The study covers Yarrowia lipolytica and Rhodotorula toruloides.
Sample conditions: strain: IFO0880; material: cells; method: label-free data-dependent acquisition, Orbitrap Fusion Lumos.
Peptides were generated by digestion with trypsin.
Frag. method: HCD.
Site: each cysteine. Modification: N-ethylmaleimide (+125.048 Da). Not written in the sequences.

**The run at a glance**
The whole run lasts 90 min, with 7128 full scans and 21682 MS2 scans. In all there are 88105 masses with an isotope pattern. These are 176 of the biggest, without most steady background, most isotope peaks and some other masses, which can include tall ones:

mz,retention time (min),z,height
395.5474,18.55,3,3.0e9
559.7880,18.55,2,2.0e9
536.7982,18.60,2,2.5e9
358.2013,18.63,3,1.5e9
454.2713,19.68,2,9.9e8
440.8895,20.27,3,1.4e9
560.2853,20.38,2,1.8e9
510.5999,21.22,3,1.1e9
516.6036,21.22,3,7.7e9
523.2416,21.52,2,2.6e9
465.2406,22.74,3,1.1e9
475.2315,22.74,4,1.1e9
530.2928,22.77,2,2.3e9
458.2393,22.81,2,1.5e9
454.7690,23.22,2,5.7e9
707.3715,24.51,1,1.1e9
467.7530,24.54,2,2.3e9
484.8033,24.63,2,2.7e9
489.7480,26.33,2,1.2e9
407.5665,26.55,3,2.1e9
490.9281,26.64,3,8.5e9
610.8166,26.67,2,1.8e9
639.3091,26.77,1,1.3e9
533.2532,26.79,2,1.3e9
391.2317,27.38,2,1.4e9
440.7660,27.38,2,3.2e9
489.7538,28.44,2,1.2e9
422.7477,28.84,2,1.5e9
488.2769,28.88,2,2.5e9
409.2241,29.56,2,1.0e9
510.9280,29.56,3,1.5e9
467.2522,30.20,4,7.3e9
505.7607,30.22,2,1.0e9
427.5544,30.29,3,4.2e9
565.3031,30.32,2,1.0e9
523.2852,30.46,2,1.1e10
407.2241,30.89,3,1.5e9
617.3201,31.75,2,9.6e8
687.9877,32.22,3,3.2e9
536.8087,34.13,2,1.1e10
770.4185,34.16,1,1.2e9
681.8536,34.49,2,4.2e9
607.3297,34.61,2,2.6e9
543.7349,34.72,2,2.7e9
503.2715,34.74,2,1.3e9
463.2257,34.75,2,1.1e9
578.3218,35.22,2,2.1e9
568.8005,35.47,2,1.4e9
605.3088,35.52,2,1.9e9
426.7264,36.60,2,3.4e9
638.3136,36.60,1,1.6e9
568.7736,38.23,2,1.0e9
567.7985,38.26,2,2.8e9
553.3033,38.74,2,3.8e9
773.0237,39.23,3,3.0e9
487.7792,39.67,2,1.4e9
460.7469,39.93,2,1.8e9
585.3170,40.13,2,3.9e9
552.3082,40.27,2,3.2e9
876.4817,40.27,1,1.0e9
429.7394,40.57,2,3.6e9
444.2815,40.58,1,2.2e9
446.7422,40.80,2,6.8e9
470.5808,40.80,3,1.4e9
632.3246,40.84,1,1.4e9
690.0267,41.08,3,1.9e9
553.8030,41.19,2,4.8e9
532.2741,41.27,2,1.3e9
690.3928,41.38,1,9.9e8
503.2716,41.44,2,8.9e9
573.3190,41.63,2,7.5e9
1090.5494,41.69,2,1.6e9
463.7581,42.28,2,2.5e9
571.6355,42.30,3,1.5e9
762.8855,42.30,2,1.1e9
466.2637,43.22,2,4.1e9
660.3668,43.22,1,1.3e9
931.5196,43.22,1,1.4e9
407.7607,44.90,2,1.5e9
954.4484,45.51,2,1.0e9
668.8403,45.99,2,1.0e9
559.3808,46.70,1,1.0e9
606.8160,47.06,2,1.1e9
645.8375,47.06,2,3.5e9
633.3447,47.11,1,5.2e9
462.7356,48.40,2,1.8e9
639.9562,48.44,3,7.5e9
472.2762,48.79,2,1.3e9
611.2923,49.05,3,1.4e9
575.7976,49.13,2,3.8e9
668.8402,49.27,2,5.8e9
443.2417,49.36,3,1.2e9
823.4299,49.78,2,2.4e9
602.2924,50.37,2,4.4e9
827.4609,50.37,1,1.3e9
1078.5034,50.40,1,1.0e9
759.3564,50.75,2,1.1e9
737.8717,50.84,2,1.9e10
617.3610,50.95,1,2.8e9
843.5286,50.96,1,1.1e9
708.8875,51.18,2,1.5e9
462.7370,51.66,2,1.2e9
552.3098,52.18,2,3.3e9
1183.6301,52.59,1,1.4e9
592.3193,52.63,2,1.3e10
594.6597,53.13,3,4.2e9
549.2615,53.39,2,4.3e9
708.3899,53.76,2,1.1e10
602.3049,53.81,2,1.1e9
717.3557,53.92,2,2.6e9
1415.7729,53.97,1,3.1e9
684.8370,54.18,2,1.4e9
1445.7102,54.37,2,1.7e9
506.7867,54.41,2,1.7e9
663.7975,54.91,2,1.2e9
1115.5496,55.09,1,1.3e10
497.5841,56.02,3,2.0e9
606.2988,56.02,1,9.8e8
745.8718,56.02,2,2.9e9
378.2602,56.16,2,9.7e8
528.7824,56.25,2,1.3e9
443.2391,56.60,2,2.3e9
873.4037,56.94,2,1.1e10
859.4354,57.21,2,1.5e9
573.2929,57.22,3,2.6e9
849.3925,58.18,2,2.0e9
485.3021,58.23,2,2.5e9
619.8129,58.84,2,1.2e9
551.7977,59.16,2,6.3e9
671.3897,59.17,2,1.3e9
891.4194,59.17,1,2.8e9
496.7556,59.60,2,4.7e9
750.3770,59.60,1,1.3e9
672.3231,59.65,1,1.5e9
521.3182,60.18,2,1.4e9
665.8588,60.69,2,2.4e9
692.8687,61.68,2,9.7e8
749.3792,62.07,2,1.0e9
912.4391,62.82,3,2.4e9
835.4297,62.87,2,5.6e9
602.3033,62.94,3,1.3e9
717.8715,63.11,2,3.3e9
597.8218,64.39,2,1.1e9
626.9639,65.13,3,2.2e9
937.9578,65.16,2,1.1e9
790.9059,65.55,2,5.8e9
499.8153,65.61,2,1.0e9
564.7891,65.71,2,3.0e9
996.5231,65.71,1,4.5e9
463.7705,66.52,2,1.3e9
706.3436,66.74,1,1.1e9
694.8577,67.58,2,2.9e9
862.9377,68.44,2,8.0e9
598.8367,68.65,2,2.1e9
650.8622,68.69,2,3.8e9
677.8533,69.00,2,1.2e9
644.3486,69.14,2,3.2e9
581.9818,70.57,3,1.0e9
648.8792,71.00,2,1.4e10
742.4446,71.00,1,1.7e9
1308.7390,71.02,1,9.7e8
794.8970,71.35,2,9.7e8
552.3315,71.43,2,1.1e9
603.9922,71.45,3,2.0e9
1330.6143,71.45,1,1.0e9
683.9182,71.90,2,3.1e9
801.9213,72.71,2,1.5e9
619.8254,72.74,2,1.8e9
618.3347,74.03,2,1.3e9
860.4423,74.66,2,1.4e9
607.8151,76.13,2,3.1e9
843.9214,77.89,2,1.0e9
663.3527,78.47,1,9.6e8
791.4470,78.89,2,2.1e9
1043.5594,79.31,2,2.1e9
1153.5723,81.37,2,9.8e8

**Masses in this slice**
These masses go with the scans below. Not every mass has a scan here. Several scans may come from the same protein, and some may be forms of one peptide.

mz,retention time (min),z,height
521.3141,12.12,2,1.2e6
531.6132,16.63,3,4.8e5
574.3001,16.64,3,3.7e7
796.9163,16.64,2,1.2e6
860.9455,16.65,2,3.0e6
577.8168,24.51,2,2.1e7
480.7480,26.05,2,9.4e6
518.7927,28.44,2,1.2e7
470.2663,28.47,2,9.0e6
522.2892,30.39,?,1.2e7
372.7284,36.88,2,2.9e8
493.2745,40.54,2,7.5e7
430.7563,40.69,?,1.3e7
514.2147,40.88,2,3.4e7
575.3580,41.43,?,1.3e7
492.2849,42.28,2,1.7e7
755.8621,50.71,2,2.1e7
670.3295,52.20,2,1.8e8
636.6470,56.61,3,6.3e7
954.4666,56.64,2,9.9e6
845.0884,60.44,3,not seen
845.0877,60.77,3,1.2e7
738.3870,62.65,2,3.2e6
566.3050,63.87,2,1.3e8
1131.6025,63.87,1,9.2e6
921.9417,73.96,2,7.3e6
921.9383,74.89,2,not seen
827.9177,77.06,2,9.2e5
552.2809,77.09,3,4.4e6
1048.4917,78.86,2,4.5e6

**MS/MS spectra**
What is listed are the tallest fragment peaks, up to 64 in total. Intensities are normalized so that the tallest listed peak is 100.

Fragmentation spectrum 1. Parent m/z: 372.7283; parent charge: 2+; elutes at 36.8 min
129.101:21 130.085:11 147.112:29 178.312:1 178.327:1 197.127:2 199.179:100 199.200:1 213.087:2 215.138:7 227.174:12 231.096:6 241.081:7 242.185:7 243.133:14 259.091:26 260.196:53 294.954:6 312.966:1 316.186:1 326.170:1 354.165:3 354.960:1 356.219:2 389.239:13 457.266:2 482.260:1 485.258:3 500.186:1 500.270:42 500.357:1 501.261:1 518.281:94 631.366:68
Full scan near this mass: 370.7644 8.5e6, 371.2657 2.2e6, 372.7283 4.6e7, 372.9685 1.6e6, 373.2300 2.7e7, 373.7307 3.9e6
Assigned peaks: no assignments
Matches: not identified

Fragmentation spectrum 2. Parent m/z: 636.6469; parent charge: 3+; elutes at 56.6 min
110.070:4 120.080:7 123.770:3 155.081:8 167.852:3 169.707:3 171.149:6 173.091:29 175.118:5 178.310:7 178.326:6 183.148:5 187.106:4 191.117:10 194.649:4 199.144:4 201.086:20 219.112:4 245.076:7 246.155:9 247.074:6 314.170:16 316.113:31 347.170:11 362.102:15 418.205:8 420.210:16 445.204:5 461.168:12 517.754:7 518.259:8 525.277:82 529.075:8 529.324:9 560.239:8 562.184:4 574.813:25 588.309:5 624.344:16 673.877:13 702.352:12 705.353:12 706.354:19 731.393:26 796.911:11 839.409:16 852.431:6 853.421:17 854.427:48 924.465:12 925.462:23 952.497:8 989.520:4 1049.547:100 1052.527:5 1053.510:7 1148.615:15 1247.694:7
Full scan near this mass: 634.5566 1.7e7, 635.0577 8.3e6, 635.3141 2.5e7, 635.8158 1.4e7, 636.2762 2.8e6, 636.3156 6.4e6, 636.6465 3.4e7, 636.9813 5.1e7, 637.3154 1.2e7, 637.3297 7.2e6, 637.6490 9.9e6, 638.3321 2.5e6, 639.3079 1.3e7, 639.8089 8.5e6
Assigned peaks: y9 1049.547, y9 2+ 525.277, y15 2+ 854.427, b3 316.113, a2 173.091, y13 2+ 731.393, y10 2+ 574.813, b2 201.086, y7 2+ 420.210, y7 839.409, int(DVV) 314.170, y11 2+ 624.344, y10 1148.615, int(DMD) 362.102, y12 2+ 673.877, int(DMDV) 461.168, y6 702.352, y14 2+ 796.911, y8 952.497, y3 418.205, y11 1247.694, int(ED) 245.076, int(VV-CO) 171.149, int(DM) 247.074, y5 588.309, y1 175.118, int(VV) 199.144, b5 562.184, Imm-H 110.070
Matches:
* AEDMDVVVPIHNAVNER (99%)

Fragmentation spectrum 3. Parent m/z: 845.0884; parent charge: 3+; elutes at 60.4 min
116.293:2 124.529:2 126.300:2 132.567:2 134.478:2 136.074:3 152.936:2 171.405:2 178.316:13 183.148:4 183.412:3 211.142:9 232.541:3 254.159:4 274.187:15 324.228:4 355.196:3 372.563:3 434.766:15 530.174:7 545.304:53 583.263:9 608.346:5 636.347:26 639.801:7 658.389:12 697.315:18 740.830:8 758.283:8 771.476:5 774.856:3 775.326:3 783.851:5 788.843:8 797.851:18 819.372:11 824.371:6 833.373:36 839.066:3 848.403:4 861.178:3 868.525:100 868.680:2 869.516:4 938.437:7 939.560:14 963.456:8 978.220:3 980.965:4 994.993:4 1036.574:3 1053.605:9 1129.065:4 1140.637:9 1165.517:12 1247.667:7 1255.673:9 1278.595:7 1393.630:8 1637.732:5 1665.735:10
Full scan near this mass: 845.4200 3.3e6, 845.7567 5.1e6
Assigned peaks: y8 868.525, y5 545.304, b16 2+ 833.373, b6 636.347, b15 2+ 797.851, b13 2+ 697.315, y8 2+ 434.766, y9 939.560, b11 1165.517, y6 658.389, b16 1665.735, int(PL) 211.142, y10 1053.605, y11 1140.637, b11 2+ 583.263, y12 1255.673, b15-H2O 2+ 788.843, b14 2+ 740.830, b13 1393.630, b9 963.456, int(PDDSD) 530.174, b18 2+ 938.437, b12 2+ 639.801, b12 1278.595, b16-H2O 2+ 824.371, y7 771.476, a16 1637.732, int(PLL) 324.228, int(PL-CO) 183.148, b2 254.159, y10-NH3 1036.574
Matches:
* PRPEGVPDDSDLDSNAPLLPTTAR (99%)

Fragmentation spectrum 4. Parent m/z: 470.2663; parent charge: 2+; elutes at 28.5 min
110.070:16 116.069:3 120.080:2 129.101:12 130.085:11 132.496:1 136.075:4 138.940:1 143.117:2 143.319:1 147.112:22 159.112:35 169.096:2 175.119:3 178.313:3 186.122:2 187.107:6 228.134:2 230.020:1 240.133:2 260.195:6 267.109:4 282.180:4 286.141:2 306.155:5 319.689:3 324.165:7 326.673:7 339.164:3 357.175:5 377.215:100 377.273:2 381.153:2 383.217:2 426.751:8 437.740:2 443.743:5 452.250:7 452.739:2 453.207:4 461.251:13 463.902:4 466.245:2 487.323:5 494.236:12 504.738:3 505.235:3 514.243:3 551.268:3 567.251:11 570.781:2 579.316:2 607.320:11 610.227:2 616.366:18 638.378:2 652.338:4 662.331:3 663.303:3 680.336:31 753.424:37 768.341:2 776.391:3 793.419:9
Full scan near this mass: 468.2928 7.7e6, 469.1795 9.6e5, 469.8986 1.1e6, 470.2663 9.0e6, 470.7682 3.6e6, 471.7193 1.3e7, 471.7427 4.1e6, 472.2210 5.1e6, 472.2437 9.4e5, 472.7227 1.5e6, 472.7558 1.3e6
Assigned peaks: y6 2+ 377.215, y6 753.424, a2 159.112, b6 680.336, y1 147.112, y5 616.366, Imm-H 110.070, y1-H2O 129.101, int(HENL) 494.236, y1-NH3 130.085, b5 567.251, b7 793.419, y7 2+ 426.751, b3 324.165, b2 187.107, y2 260.195, int(ENL) 357.175, y4 487.323, b3-H2O 306.155, a6 652.338, int(HE) 267.109, b4 453.207, b6-H2O 662.331, b6-NH3 663.303, int(ENL-H2O) 339.164, b7-NH3 776.391, int(HEN) 381.153, int(NL) 228.134, b2-H2O 169.096
Matches:
* SVHENLIK (99%)

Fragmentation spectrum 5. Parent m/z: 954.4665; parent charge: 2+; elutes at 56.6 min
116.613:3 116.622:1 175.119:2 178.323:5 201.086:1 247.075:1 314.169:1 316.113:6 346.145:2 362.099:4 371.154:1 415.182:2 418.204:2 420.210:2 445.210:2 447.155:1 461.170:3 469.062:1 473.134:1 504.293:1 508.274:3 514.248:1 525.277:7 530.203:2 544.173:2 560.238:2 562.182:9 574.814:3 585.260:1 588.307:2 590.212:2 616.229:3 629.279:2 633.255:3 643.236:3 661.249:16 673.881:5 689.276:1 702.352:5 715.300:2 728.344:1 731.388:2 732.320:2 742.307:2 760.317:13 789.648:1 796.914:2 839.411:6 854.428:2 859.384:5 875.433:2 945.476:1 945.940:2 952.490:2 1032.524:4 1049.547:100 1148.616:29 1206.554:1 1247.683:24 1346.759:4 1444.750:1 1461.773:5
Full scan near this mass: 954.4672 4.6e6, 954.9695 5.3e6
The same neutral mass as scan 2, at another charge and at about the same time. The peaks in common include that scan's y9 2+, y10, y10 2+, y11, y12 2+, y13 2+, y14 2+ and y15 2+.
Assigned peaks: y9 1049.547, y10 1148.616, y11 1247.683, b6 661.249, b7 760.317, b5 562.182, y9 2+ 525.277, b3 316.113, y7 839.411, b8 859.384, y6 702.352, y13 1461.773, y12 2+ 673.881, y12 1346.759, int(DMD) 362.099, y9-NH3 1032.524, int(DMDV) 461.170, a6 633.255, y10 2+ 574.814, b6-H2O 643.236, b5-H2O 544.173, y13 2+ 731.388, y8 952.490, y14 2+ 796.914, b7-H2O 742.307, int(MDVV) 445.210, y5 588.307, y1 175.119, y15 2+ 854.428, int(MDV) 346.145, a7 732.320, y3 418.204, b2 201.086, b4 447.155, int(DVV) 314.169, y13-NH3 1444.750, int(DM) 247.075
Matches:
* AEDMDVVVPIHNAVNER (99%)

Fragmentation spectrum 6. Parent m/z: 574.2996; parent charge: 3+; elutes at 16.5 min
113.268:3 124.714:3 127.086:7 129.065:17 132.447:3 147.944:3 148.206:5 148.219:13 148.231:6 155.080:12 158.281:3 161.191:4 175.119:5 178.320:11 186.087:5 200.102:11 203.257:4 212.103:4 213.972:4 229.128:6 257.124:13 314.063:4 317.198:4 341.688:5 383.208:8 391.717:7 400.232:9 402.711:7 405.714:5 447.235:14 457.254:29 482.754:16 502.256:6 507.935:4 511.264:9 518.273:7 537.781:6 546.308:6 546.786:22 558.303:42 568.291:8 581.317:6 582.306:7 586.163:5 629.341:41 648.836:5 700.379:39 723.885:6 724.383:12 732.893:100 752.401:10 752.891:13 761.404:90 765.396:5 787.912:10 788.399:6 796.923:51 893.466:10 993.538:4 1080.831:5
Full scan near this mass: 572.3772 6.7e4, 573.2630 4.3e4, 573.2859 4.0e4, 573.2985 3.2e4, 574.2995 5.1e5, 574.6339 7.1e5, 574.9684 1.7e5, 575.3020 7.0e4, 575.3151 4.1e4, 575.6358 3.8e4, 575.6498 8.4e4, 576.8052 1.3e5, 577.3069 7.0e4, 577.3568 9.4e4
Assigned peaks: y15 2+ 732.893, y16 2+ 761.404, y17 2+ 796.923, y5 558.303, y6 629.341, y7 700.379, y4 457.254, b13 2+ 546.786, b2 129.065, b11 2+ 447.235, y16-NH3 2+ 752.891, b4 257.124, int(GP) 155.080, y15-NH3 2+ 724.383, b3 200.102, y17-H2O 2+ 787.912, b11 893.466, y16-H2O 2+ 752.401, y3 400.232, b12 2+ 511.264, y3-NH3 383.208, precursor-H2O 3+ 568.291, int(GP-CO) 127.086, b14 2+ 582.306, b13-H2O 2+ 537.781, y15-H2O 2+ 723.885, y17-NH3 2+ 788.399, b12-H2O 2+ 502.256, b7 581.317, y4 2+ 229.128, y13 2+ 648.836, y7-H2O 2+ 341.688, y8-H2O 2+ 405.714, y1 175.119, y16 3+ 507.935
Matches:
* GAAGPARPAGSQAATGPQR (99%)

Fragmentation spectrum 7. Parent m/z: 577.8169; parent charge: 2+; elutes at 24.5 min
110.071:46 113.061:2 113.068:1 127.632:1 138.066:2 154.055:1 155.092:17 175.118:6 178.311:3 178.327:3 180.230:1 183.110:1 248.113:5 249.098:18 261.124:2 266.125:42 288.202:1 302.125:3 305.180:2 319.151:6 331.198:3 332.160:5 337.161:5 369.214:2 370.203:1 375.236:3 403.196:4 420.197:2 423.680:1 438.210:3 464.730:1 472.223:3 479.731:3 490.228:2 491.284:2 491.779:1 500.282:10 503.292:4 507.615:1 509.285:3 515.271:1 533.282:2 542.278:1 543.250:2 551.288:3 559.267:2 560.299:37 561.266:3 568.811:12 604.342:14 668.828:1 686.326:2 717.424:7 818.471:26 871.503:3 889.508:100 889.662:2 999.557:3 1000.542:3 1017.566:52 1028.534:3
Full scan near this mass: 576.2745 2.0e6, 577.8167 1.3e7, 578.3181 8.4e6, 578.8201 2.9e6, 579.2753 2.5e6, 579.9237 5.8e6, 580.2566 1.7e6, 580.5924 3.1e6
Assigned peaks: y8 889.508, y9 1017.566, Imm-H 110.071, b2 266.125, y7 818.471, b2-NH3 249.098, y5 604.342, precursor-H2O 2+ 568.811, y9-H2O 2+ 500.282, y6 717.424, b3-H2O 319.151, y1 175.118, b2-H2O 248.113, b3 337.161, y4 503.292, b4 438.210, y9-NH3 1000.542, y9 2+ 509.285, y3 375.236, b5 551.288, y8-H2O 871.503, y9-H2O 999.557, b4-H2O 420.197, b5-H2O 533.282, y2 288.202
Matches:
* HQATITQSLR (99%)

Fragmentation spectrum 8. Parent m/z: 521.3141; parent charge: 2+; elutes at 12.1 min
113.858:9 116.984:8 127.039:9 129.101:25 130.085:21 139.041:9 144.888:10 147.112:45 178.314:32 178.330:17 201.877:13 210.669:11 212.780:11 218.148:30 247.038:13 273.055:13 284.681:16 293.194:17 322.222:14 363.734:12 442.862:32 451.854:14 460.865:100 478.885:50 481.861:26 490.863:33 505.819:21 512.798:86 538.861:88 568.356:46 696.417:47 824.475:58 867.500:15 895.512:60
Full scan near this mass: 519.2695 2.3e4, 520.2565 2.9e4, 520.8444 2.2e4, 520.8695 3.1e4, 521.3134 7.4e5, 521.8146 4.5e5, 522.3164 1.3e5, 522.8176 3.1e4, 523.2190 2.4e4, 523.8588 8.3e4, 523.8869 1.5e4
Assigned peaks: no assignments
Matches: no confident match

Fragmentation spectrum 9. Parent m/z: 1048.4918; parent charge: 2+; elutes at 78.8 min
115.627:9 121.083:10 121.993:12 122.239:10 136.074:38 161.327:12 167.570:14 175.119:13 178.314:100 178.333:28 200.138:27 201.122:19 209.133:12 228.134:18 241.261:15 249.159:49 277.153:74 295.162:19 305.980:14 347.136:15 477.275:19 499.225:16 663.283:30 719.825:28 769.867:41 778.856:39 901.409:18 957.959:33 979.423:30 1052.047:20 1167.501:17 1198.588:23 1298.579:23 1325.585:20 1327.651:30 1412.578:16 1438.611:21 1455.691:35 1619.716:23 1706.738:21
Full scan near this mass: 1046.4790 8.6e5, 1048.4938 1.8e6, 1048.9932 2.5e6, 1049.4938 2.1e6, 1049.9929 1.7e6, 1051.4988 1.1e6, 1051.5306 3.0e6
Assigned peaks: b2 277.153, a2 249.159, b14-H2O 2+ 769.867, Imm-Y 136.074, b13 1455.691, b17 2+ 957.959, b12 1327.651, b13-NH3 2+ 719.825, int(NL-CO) 200.138, b11 1198.588, y14 1619.716, y15 1706.738, b4 477.275, int(IS) 201.122, y2 295.162, b16 2+ 901.409, int(NL) 228.134, int(TMN) 347.136
Matches:
* YLISPPHGDFAEQTMNLY (90%)

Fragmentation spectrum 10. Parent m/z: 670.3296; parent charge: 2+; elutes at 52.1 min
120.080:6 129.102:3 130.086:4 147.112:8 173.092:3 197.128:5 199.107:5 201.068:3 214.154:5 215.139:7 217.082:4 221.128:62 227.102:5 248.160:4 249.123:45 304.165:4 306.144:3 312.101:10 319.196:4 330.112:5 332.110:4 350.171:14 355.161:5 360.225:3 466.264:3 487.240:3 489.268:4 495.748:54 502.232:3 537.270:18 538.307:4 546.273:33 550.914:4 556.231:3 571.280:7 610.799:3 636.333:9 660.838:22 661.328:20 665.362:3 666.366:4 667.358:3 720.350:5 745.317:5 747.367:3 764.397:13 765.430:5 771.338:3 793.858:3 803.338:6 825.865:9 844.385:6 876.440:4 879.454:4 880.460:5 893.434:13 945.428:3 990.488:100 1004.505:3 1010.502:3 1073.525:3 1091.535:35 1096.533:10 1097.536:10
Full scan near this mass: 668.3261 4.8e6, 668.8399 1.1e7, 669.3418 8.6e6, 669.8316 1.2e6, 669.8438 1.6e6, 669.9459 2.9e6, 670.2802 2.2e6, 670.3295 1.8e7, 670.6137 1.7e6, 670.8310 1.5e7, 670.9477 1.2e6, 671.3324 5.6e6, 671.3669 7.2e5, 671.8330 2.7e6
Assigned peaks: y8 990.488, a2 221.128, y8 2+ 495.748, b2 249.123, y9 1091.535, y9 2+ 546.273, precursor-H2O 2+ 661.328, y9-H2O 2+ 537.270, b3 350.171, y7 893.434, y6 764.397, y5 636.333, y1 147.112, Imm-F 120.080, int(PE) 227.102, int(TP) 199.107, int(PEQ) 355.161, int(PEQFEN) 745.317, y4 489.268, y1-NH3 130.086, y3 360.225, y10-H2O 2+ 610.799, y8-NH3 2+ 487.240, y9-H2O 1073.525, y1-H2O 129.102, y6-NH3 747.367, int(PEQF) 502.232
Matches:
* TFTPEQFENVK (99%)
Looks chimeric with: QLSEDVQAFATK/2 at m/z 668.84, with y2 248.160, y3 319.196, y4 466.264, y6 665.362, y8 879.454

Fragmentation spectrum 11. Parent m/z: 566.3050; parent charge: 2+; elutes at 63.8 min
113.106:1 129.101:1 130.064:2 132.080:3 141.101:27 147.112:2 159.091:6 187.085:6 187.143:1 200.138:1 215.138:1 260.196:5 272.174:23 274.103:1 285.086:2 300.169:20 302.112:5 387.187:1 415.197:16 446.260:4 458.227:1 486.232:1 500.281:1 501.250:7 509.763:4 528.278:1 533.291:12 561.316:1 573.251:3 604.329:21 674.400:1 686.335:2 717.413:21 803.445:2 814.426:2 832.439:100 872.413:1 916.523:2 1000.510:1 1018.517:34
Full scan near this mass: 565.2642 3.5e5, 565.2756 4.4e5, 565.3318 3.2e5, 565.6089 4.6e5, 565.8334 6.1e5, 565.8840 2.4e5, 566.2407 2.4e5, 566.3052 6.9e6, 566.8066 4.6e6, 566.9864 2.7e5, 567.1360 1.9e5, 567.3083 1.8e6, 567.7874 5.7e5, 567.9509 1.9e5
Assigned peaks: y8 832.439, y9 1018.517, a2 272.174, y7 717.413, y6 604.329, b2 300.169, b3 415.197, y5 533.291, y9-NH3 2+ 501.250, Imm-W 159.091, int(WD) 302.112, y2 260.196, y4 446.260, y9 2+ 509.763, y1 147.112, y8-H2O 814.426, int(WDLA) 486.232, b4 528.278, y1-H2O 129.101, int(SGE) 274.103, y9-H2O 1000.510, b8 872.413, int(DLAS) 387.187
Matches:
* IWDLASGELK (99%)

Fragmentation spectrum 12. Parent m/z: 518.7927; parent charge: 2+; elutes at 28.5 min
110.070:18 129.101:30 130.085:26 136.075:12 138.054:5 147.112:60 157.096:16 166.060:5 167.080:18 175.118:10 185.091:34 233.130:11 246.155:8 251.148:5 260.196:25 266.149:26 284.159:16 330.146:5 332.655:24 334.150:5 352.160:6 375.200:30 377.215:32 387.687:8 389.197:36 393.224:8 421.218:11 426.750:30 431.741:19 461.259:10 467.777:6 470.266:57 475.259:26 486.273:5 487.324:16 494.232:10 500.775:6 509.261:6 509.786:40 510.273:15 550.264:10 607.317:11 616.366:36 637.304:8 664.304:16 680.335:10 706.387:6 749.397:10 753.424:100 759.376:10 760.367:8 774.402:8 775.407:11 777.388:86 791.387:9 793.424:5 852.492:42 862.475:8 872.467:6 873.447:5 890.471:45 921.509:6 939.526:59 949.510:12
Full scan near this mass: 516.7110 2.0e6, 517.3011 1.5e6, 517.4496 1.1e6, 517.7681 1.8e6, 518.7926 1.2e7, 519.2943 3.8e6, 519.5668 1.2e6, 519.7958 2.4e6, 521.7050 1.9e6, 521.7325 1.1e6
Against scan 4, this peptide measures about 97.05 Da heavier. The two peak together, so the shorter may have broken off the longer in the ion source. The peaks in common include that scan's y1, y2, y4, y5, y6, y6 2+ and y7 2+. Moved by the same mass: scan 4's b2 to 284.159 (b3 here), b3 to 421.218 (b4 here), b4 to 550.264 (b5 here), b5 to 664.304 (b6 here), b6 to 777.388 (b7 here).
Assigned peaks: y6 753.424, b7 777.388, y1 147.112, y8 939.526, y8 2+ 470.266, b8 890.471, y7 852.492, precursor-H2O 2+ 509.786, b7 2+ 389.197, y5 616.366, b2 185.091, y6 2+ 377.215, y7 2+ 426.750, y1-H2O 129.101, b3-H2O 266.149, y1-NH3 130.085, y2 260.196, b6 2+ 332.655, b2-H2O 167.080, Imm-H 110.070, y4 487.324, b3 284.159, a2 157.096, b6 664.304, b4 421.218, y8-H2O 2+ 461.259, int(HENL) 494.232, b5 550.264, b7-H2O 759.376, a7 749.397, a4 393.224, a8 862.475, b7-NH3 760.367, b8-H2O 872.467, y8-H2O 921.509, b8-NH3 873.447
Matches:
* PSVHENLIK (99%)

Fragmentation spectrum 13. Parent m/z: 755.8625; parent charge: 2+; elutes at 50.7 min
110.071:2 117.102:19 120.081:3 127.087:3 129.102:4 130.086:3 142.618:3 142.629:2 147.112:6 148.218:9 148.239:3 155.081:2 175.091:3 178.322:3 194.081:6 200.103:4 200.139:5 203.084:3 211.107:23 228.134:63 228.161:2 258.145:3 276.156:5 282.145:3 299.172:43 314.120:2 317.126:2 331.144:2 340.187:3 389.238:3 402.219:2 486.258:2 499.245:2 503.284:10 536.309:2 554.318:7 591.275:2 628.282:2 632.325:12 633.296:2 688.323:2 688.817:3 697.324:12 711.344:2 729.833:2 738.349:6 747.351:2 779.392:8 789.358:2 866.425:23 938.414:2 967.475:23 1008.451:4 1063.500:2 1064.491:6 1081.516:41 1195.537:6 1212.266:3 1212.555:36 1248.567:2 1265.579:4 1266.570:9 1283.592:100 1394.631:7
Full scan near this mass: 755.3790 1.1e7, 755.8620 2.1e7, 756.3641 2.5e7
Assigned peaks: y11 1283.592, b2 228.134, b3 299.172, y9 1081.516, y10 1212.555, b2-NH3 211.107, y7 866.425, y8 967.475, y5 632.325, y12-H2O 2+ 697.324, y4 503.284, y11-NH3 1266.570, y6 779.392, y12-NH3 1394.631, y9-NH3 1064.491, y1 147.112, y10-NH3 1195.537, a2 200.139, y2 276.156, y11-H2O 1265.579, y1-H2O 129.102, b9 1008.451, int(QA) 200.103, int(AM-CO) 175.091, y3 389.238, b3-NH3 282.145, int(AM) 203.084, y2-H2O 258.145, y1-NH3 130.086, Imm-F 120.081, precursor-NH3 2+ 747.351, int(QAM) 331.144, y4-NH3 486.258, y9-H2O 1063.500, b6-NH3 628.282, int(AMN) 317.126, y11-H2O 2+ 633.296
Matches:
* VQAMNTSFENLEK (99%)

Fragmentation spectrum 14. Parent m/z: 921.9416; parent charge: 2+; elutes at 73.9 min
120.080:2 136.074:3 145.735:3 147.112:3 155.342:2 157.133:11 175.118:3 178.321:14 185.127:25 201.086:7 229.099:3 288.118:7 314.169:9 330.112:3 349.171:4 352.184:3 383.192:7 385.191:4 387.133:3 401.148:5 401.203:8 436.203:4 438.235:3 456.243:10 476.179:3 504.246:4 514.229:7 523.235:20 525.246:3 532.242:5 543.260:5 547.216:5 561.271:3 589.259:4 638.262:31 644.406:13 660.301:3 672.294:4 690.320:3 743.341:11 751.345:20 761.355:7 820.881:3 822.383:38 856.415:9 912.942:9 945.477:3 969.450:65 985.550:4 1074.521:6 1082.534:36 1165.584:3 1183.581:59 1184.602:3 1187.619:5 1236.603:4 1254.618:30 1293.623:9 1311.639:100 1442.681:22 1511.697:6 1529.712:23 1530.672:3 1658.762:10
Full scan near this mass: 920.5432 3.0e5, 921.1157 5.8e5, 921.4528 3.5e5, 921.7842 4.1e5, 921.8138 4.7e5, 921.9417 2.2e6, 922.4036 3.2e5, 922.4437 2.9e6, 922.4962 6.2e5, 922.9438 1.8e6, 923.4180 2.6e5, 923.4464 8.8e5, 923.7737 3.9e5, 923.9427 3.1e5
Assigned peaks: y13 1311.639, y9 969.450, y11 1183.581, y8 822.383, y10 1082.534, y6 638.262, y12 1254.618, b2 185.127, y15 1529.712, y14 1442.681, y5 523.235, y7 751.345, b8-H2O 743.341, a2 157.133, y16 1658.762, b3 314.169, precursor-H2O 2+ 912.942, y13-H2O 1293.623, b9-H2O 856.415, b4 401.203, b4-H2O 383.192, int(AE) 201.086, b8 761.355, int(AES) 288.118, b5-H2O 514.229, b11-H2O 1074.521, y15-H2O 1511.697, b12-H2O 1187.619, b5 532.242, y3 349.171, y4 436.203, b6 589.259, y12-H2O 1236.603, a5 504.246, b7 660.301, y16-H2O 2+ 820.881, a6 561.271, y1 147.112, Imm-F 120.080
Matches:
* IAESMGATLFAIDSSSDK (99%)

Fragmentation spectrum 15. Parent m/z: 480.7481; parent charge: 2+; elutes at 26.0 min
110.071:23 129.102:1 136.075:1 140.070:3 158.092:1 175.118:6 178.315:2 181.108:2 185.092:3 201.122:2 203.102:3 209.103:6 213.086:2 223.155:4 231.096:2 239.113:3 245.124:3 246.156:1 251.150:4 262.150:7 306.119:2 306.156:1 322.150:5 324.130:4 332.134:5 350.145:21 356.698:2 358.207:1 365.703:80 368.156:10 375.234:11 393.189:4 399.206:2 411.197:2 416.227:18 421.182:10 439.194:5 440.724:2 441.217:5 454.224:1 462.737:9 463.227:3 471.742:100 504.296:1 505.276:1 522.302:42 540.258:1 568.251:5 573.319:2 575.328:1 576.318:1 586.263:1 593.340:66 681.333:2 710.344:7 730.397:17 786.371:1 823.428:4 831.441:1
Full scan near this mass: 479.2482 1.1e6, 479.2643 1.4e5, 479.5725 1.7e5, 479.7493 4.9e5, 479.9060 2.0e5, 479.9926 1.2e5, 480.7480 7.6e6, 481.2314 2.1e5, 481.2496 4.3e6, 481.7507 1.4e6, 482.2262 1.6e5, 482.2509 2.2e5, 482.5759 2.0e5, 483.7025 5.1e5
Assigned peaks: precursor-H2O 2+ 471.742, y6 2+ 365.703, y5 593.340, y4 522.302, Imm-H 110.071, b3-H2O 350.145, y7 2+ 416.227, y6 730.397, y3 375.234, b3 368.156, b4-H2O 421.182, y2 262.150, int(HA) 209.103, y1 175.118, b4 439.194, b5-H2O 568.251, int(TH) 239.113, y2-NH3 245.124, a2 203.102, b2-H2O 213.086, int(LS) 201.122, b6-H2O 681.333, y6-H2O 2+ 356.698, int(HA-CO) 181.108, a4 411.197, b2 231.096, y4-H2O 504.296, y1-NH3 158.092, b5 586.263, y3-NH3 358.207, y7 831.441, y5-H2O 575.328, y5-NH3 576.318, b7 786.371, y4-NH3 505.276
Matches:
* ETHAFLSR (99%)

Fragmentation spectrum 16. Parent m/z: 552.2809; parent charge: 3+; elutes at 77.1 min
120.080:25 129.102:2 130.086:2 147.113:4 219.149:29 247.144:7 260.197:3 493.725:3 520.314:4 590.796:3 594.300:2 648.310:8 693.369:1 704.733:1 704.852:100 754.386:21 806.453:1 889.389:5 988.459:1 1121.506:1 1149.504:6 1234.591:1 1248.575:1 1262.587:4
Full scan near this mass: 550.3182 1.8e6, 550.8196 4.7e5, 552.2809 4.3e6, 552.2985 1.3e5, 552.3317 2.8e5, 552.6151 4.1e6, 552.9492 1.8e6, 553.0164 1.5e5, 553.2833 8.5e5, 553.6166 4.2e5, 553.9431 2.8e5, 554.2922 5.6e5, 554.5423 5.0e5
Assigned peaks: y10 2+ 704.852, a2 219.149, Imm-F 120.080, y11 2+ 754.386, y9 2+ 648.310, b2 247.144, y4 520.314, y1 147.113, y8 2+ 590.796, y2 260.197, y1-H2O 129.102, y1-NH3 130.086
Matches:
* FVLDRFCEPYLK (99%)

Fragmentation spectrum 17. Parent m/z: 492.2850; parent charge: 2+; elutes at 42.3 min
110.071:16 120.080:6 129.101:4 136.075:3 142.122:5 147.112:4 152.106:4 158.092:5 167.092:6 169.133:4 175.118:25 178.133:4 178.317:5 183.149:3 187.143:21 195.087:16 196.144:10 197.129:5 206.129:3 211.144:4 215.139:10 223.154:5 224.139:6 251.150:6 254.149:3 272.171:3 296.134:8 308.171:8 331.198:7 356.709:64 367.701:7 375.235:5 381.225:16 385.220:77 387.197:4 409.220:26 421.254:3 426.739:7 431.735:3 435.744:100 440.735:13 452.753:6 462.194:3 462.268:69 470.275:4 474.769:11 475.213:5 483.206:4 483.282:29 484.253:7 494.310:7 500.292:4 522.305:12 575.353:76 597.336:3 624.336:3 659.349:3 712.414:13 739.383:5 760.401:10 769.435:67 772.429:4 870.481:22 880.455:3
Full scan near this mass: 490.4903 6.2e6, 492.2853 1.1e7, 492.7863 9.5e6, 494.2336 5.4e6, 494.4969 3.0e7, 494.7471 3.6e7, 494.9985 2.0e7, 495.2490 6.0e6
Assigned peaks: y8 2+ 435.744, y7 2+ 385.220, y5 575.353, y4 462.268, y7 769.435, y6 2+ 356.709, precursor-H2O 2+ 483.282, b4 409.220, y1 175.118, y8 870.481, a2 187.143, int(GH) 195.087, Imm-H 110.071, a4 381.225, y6 712.414, b5 522.305, b2 215.139, int(GHI) 308.171, int(TGH) 296.134, a5 494.310, y8-H2O 2+ 426.739, int(HI) 251.150, int(GH-CO) 167.092, y3 375.235, b2-H2O 197.129, int(HI-CO) 223.154, y1-NH3 158.092, b3-H2O 254.149
Matches:
* LTGHISTVR (99%)

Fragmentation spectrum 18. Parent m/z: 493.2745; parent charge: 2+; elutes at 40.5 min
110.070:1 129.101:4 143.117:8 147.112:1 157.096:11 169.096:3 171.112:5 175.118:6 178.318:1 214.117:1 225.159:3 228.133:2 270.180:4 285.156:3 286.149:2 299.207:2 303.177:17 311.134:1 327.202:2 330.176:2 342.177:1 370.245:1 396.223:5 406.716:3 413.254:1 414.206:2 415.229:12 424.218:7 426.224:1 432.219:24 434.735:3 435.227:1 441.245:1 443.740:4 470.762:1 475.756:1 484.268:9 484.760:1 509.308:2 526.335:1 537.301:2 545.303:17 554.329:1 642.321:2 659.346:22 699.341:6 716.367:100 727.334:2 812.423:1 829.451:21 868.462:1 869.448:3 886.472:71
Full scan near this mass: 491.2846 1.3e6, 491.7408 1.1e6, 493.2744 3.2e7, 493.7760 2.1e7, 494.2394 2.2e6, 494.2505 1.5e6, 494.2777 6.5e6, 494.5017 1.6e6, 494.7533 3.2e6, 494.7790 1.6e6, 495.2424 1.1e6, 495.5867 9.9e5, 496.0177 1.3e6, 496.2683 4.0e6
Assigned peaks: y6 716.367, y8 886.472, y3 432.219, y5 659.346, y7 829.451, y2 303.177, y4 545.303, y7 2+ 415.229, b2 157.096, precursor-H2O 2+ 484.268, int(GL-CO) 143.117, b5-NH3 424.218, y1 175.118, y6-NH3 699.341, int(GL) 171.112, y8 2+ 443.740, b3 270.180, a2 129.101, int(LGN) 285.156, y7-NH3 2+ 406.716, y8-NH3 869.448, y8-H2O 2+ 434.735, y3-H2O 414.206, int(NL) 228.133, y5-NH3 642.321, b4 327.202, b6-NH3 537.301, y5 2+ 330.176, y2-NH3 286.149, a4 299.207, y7-NH3 812.423, int(GLGN) 342.177, y8-NH3 2+ 435.227, precursor-NH3 2+ 484.760, b6 554.329, b5 441.245, y8-H2O 868.462, a6 526.335
Matches:
* VGLGNLEQR (99%)

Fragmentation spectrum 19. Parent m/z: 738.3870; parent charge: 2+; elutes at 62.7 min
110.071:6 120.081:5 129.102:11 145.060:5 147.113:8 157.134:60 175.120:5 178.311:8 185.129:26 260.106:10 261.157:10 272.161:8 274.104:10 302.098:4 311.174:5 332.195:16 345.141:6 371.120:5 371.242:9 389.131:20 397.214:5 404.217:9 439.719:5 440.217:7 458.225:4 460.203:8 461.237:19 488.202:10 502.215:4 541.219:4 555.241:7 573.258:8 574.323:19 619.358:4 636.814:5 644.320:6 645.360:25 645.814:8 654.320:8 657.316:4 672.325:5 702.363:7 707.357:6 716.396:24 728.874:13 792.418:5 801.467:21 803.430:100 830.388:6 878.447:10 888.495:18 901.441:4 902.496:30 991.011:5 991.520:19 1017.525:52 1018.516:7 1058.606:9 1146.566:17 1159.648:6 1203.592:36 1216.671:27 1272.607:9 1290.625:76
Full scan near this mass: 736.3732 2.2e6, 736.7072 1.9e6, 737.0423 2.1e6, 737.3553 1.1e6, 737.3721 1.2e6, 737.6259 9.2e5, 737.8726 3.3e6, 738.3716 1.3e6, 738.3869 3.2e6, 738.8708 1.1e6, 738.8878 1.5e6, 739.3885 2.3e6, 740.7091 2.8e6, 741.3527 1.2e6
Assigned peaks: y12 1216.671, y7 801.467, y8 888.495, b2 260.106, y3 371.242, y10 1058.606, y11 1159.648, Imm-F 120.081, y1 175.120
Matches:
* MQGTGLSPSFVPVR (90%)

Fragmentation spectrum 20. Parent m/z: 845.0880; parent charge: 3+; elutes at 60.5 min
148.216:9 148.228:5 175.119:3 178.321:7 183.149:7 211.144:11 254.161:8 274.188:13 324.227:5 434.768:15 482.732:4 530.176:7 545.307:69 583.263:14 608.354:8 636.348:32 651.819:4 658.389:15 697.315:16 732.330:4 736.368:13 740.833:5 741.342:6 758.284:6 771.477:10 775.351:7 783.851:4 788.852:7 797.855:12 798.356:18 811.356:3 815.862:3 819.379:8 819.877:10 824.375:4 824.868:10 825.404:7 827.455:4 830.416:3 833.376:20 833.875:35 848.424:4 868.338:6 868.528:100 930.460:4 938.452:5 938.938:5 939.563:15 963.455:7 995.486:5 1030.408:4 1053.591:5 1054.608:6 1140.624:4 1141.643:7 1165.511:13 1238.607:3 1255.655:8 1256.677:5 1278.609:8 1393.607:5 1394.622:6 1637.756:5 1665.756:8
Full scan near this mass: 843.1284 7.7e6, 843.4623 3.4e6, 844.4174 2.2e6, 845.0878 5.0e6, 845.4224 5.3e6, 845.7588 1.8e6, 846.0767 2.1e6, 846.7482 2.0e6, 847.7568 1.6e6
Same precursor as scan 3 and at about the same time. The peaks in common include that scan's y6, y7, y8, y8 2+, y9, y10, y11 and y12.
Assigned peaks: y8 868.528, y5 545.307, b16 2+ iso1 833.875, b6 636.348, b16 2+ 833.376, b15 2+ iso1 798.356, b13 2+ 697.315, y6 658.389, y9 939.563, y8 2+ 434.768, b11 2+ 583.263, b11 1165.511, b15 2+ 797.855, int(PL) 211.144, b16-NH3 2+ 824.868, y7 771.477, b2 254.161, a6 608.354, b16 1665.756, b12 1278.609, y12 1255.655, b9 963.455, b15-H2O 2+ 788.852, int(PL-CO) 183.149, int(PDDSD) 530.176, b13 iso1 1394.622, b14 2+ 740.833, b13 1393.607, y10 1053.591, b18 2+ 938.452, int(PLL) 324.227, y11 1140.624, b16-H2O 2+ 824.375, b14-NH3 2+ 732.330, b8 848.424, b8-H2O 830.416, y1 175.119
Matches:
* PRPEGVPDDSDLDSNAPLLPTTAR (99%)

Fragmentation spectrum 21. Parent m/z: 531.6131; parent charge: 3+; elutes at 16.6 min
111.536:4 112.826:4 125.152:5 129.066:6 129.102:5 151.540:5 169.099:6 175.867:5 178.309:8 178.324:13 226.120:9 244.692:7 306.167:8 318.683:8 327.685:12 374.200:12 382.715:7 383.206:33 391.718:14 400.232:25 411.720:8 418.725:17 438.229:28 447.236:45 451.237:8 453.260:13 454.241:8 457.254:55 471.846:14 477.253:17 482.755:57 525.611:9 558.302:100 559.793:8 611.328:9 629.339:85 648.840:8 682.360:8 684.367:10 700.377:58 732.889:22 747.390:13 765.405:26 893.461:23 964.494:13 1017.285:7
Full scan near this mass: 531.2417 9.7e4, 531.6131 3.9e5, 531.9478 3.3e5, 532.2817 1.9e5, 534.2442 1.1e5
Compared with scan 6, the neutral mass is about 128.06 Da lighter. The two peak together, so the shorter may have broken off the longer in the ion source. Recurring here: scan 6's y3, y4, y5, y6, y7, y13 2+ and y15 2+. Shifted by that mass, divided by the ion's charge: scan 6's b4 to 129.066 (b2 here), b7 to 453.260 (b5 here), b11 to 765.405 (b9 here), b11 2+ to 383.206 (b9 2+ here), b12 2+ to 447.236 (b10 2+ here).
Assigned peaks: y5 558.302, y6 629.339, y7 700.377, b11 2+ 482.755, y4 457.254, b10 2+ 447.236, b9 2+ 383.206, b10-H2O 2+ 438.229, b9 765.405, y3 400.232, b10 893.461, y15 2+ 732.889, b11 964.494, b5 453.260, b9-H2O 747.390, b9-H2O 2+ 374.200, y14 2+ 684.367, b3 226.120, precursor-H2O 3+ 525.611, y6-H2O 611.328, y7-H2O 682.360, y6-H2O 2+ 306.167, b13-H2O 2+ 559.793, y13 2+ 648.840, int(PA) 169.099, b2 129.066
Matches:
* AGPARPAGSQAATGPQR (99%)

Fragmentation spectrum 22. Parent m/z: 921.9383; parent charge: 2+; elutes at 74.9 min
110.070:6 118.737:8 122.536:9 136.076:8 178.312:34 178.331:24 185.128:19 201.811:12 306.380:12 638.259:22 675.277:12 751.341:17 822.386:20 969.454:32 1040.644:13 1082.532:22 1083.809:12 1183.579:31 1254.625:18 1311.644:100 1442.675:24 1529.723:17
Same precursor as scan 14. Shared peaks include scan 14's y8, y9, y10, y11, y12, y13, y14 and y15.
Assigned peaks: y13 1311.644, y9 969.454, y11 1183.579, y14 1442.675, y10 1082.532, y6 638.259, y8 822.386, b2 185.128, y12 1254.625, y7 751.341, y15 1529.723
Matches:
* IAESMGATLFAIDSSSDK (99%)

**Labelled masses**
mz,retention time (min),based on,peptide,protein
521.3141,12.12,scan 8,unknown,-
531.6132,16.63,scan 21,AGPARPAGSQAATGPQR,Pre-mRNA-splicing factor PRP46 (A0A0K3C7P3)
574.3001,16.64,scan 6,GAAGPARPAGSQAATGPQR,Pre-mRNA-splicing factor PRP46 (A0A0K3C7P3)
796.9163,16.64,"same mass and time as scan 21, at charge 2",AGPARPAGSQAATGPQR,Pre-mRNA-splicing factor PRP46 (A0A0K3C7P3)
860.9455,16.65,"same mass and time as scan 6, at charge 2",GAAGPARPAGSQAATGPQR,Pre-mRNA-splicing factor PRP46 (A0A0K3C7P3)
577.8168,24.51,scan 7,HQATITQSLR,AP-2 complex subunit alpha (A0A0K3CG15)
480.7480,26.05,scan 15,ETHAFLSR,RHTO0S05e06656g1_1 (A0A061AZ96)
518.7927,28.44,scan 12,PSVHENLIK,AP-2 complex subunit alpha (A0A0K3CG15)
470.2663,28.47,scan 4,SVHENLIK,AP-2 complex subunit alpha (A0A0K3CG15)
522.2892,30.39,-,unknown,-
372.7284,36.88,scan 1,unknown,-
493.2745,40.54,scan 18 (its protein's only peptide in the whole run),VGLGNLEQR,NADH dehydrogenase [ubiquinone] 1 alpha subcomplex subunit 13 (A0A0K3CIT1) (rests on one peptide)
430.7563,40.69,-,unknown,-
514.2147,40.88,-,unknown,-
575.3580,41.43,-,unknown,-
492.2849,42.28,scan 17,LTGHISTVR,Pre-mRNA-splicing factor PRP46 (A0A0K3C7P3)
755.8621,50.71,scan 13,VQAMNTSFENLEK,V-type proton ATPase subunit a (A0A2T0A6V0)
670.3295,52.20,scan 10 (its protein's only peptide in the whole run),TFTPEQFENVK,RHTO0S03e11518g1_1 (A0A061ANA0) (rests on one peptide)
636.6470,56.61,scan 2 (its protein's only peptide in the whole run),AEDMDVVVPIHNAVNER,Holocytochrome c-type synthase (A0A0K3CJF0) (rests on one peptide)
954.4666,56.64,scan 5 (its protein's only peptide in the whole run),AEDMDVVVPIHNAVNER,Holocytochrome c-type synthase (A0A0K3CJF0) (rests on one peptide)
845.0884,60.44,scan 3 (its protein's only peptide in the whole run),PRPEGVPDDSDLDSNAPLLPTTAR,BY PROTMAP: gi|472585629|gb|EMS23180.1| phytase [Rhodosporidium toruloides NP11] gi|647400685|emb|CDR46354.1| RHTO0S12e03598g1_1 [Rhodosporidium toruloides] (A0A0K3CTY7) (rests on one peptide)
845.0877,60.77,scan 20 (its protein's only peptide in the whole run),PRPEGVPDDSDLDSNAPLLPTTAR,BY PROTMAP: gi|472585629|gb|EMS23180.1| phytase [Rhodosporidium toruloides NP11] gi|647400685|emb|CDR46354.1| RHTO0S12e03598g1_1 [Rhodosporidium toruloides] (A0A0K3CTY7) (rests on one peptide)
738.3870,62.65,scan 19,MQGTGLSPSFVPVR,RHTO0S05e06656g1_1 (A0A061AZ96)
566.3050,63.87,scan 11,IWDLASGELK,Pre-mRNA-splicing factor PRP46 (A0A0K3C7P3)
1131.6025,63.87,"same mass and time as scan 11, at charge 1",IWDLASGELK,Pre-mRNA-splicing factor PRP46 (A0A0K3C7P3)
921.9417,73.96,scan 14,IAESMGATLFAIDSSSDK,V-type proton ATPase subunit a (A0A2T0A6V0)
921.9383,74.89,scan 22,IAESMGATLFAIDSSSDK,V-type proton ATPase subunit a (A0A2T0A6V0)
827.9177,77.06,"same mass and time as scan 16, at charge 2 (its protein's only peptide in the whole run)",FVLDRFCEPYLK,BY PROTMAP: gi|342319758|gb|EGU11705.1| putative Importin-alpha export receptor [Rhodotorula glutinis ATCC 204091] (A0A0K3CKF9) (rests on one peptide)
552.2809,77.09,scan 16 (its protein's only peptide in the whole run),FVLDRFCEPYLK,BY PROTMAP: gi|342319758|gb|EGU11705.1| putative Importin-alpha export receptor [Rhodotorula glutinis ATCC 204091] (A0A0K3CKF9) (rests on one peptide)
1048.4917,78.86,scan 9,YLISPPHGDFAEQTMNLY,RHTO0S05e06656g1_1 (A0A061AZ96)

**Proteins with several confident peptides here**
- Scans 4, 7 and 12: 3 peptides of AP-2 complex subunit alpha (FGENESH: predicted gene_8.380, A0A0K3CG15). These scans cover residues 361-370 and 481-489 of its 978 residues.
- Scans 6, 11, 17 and 21: 4 peptides of Pre-mRNA-splicing factor PRP46 (FGENESH: predicted gene_1.361, A0A0K3C7P3). These scans cover residues 70-88, 180-189 and 192-200 of its 430 residues.
- Scans 9, 15 and 19: 3 peptides of RHTO0S05e06656g1_1 (RHTO0S_05e06656g, A0A061AZ96). These scans cover residues 227-244, 334-347 and 363-370 of its 609 residues.
- Scans 13, 14 and 22: 2 peptides of V-type proton ATPase subunit a (AAT19DRAFT_15309, A0A2T0A6V0). These scans cover residues 120-132 and 280-297 of its 868 residues.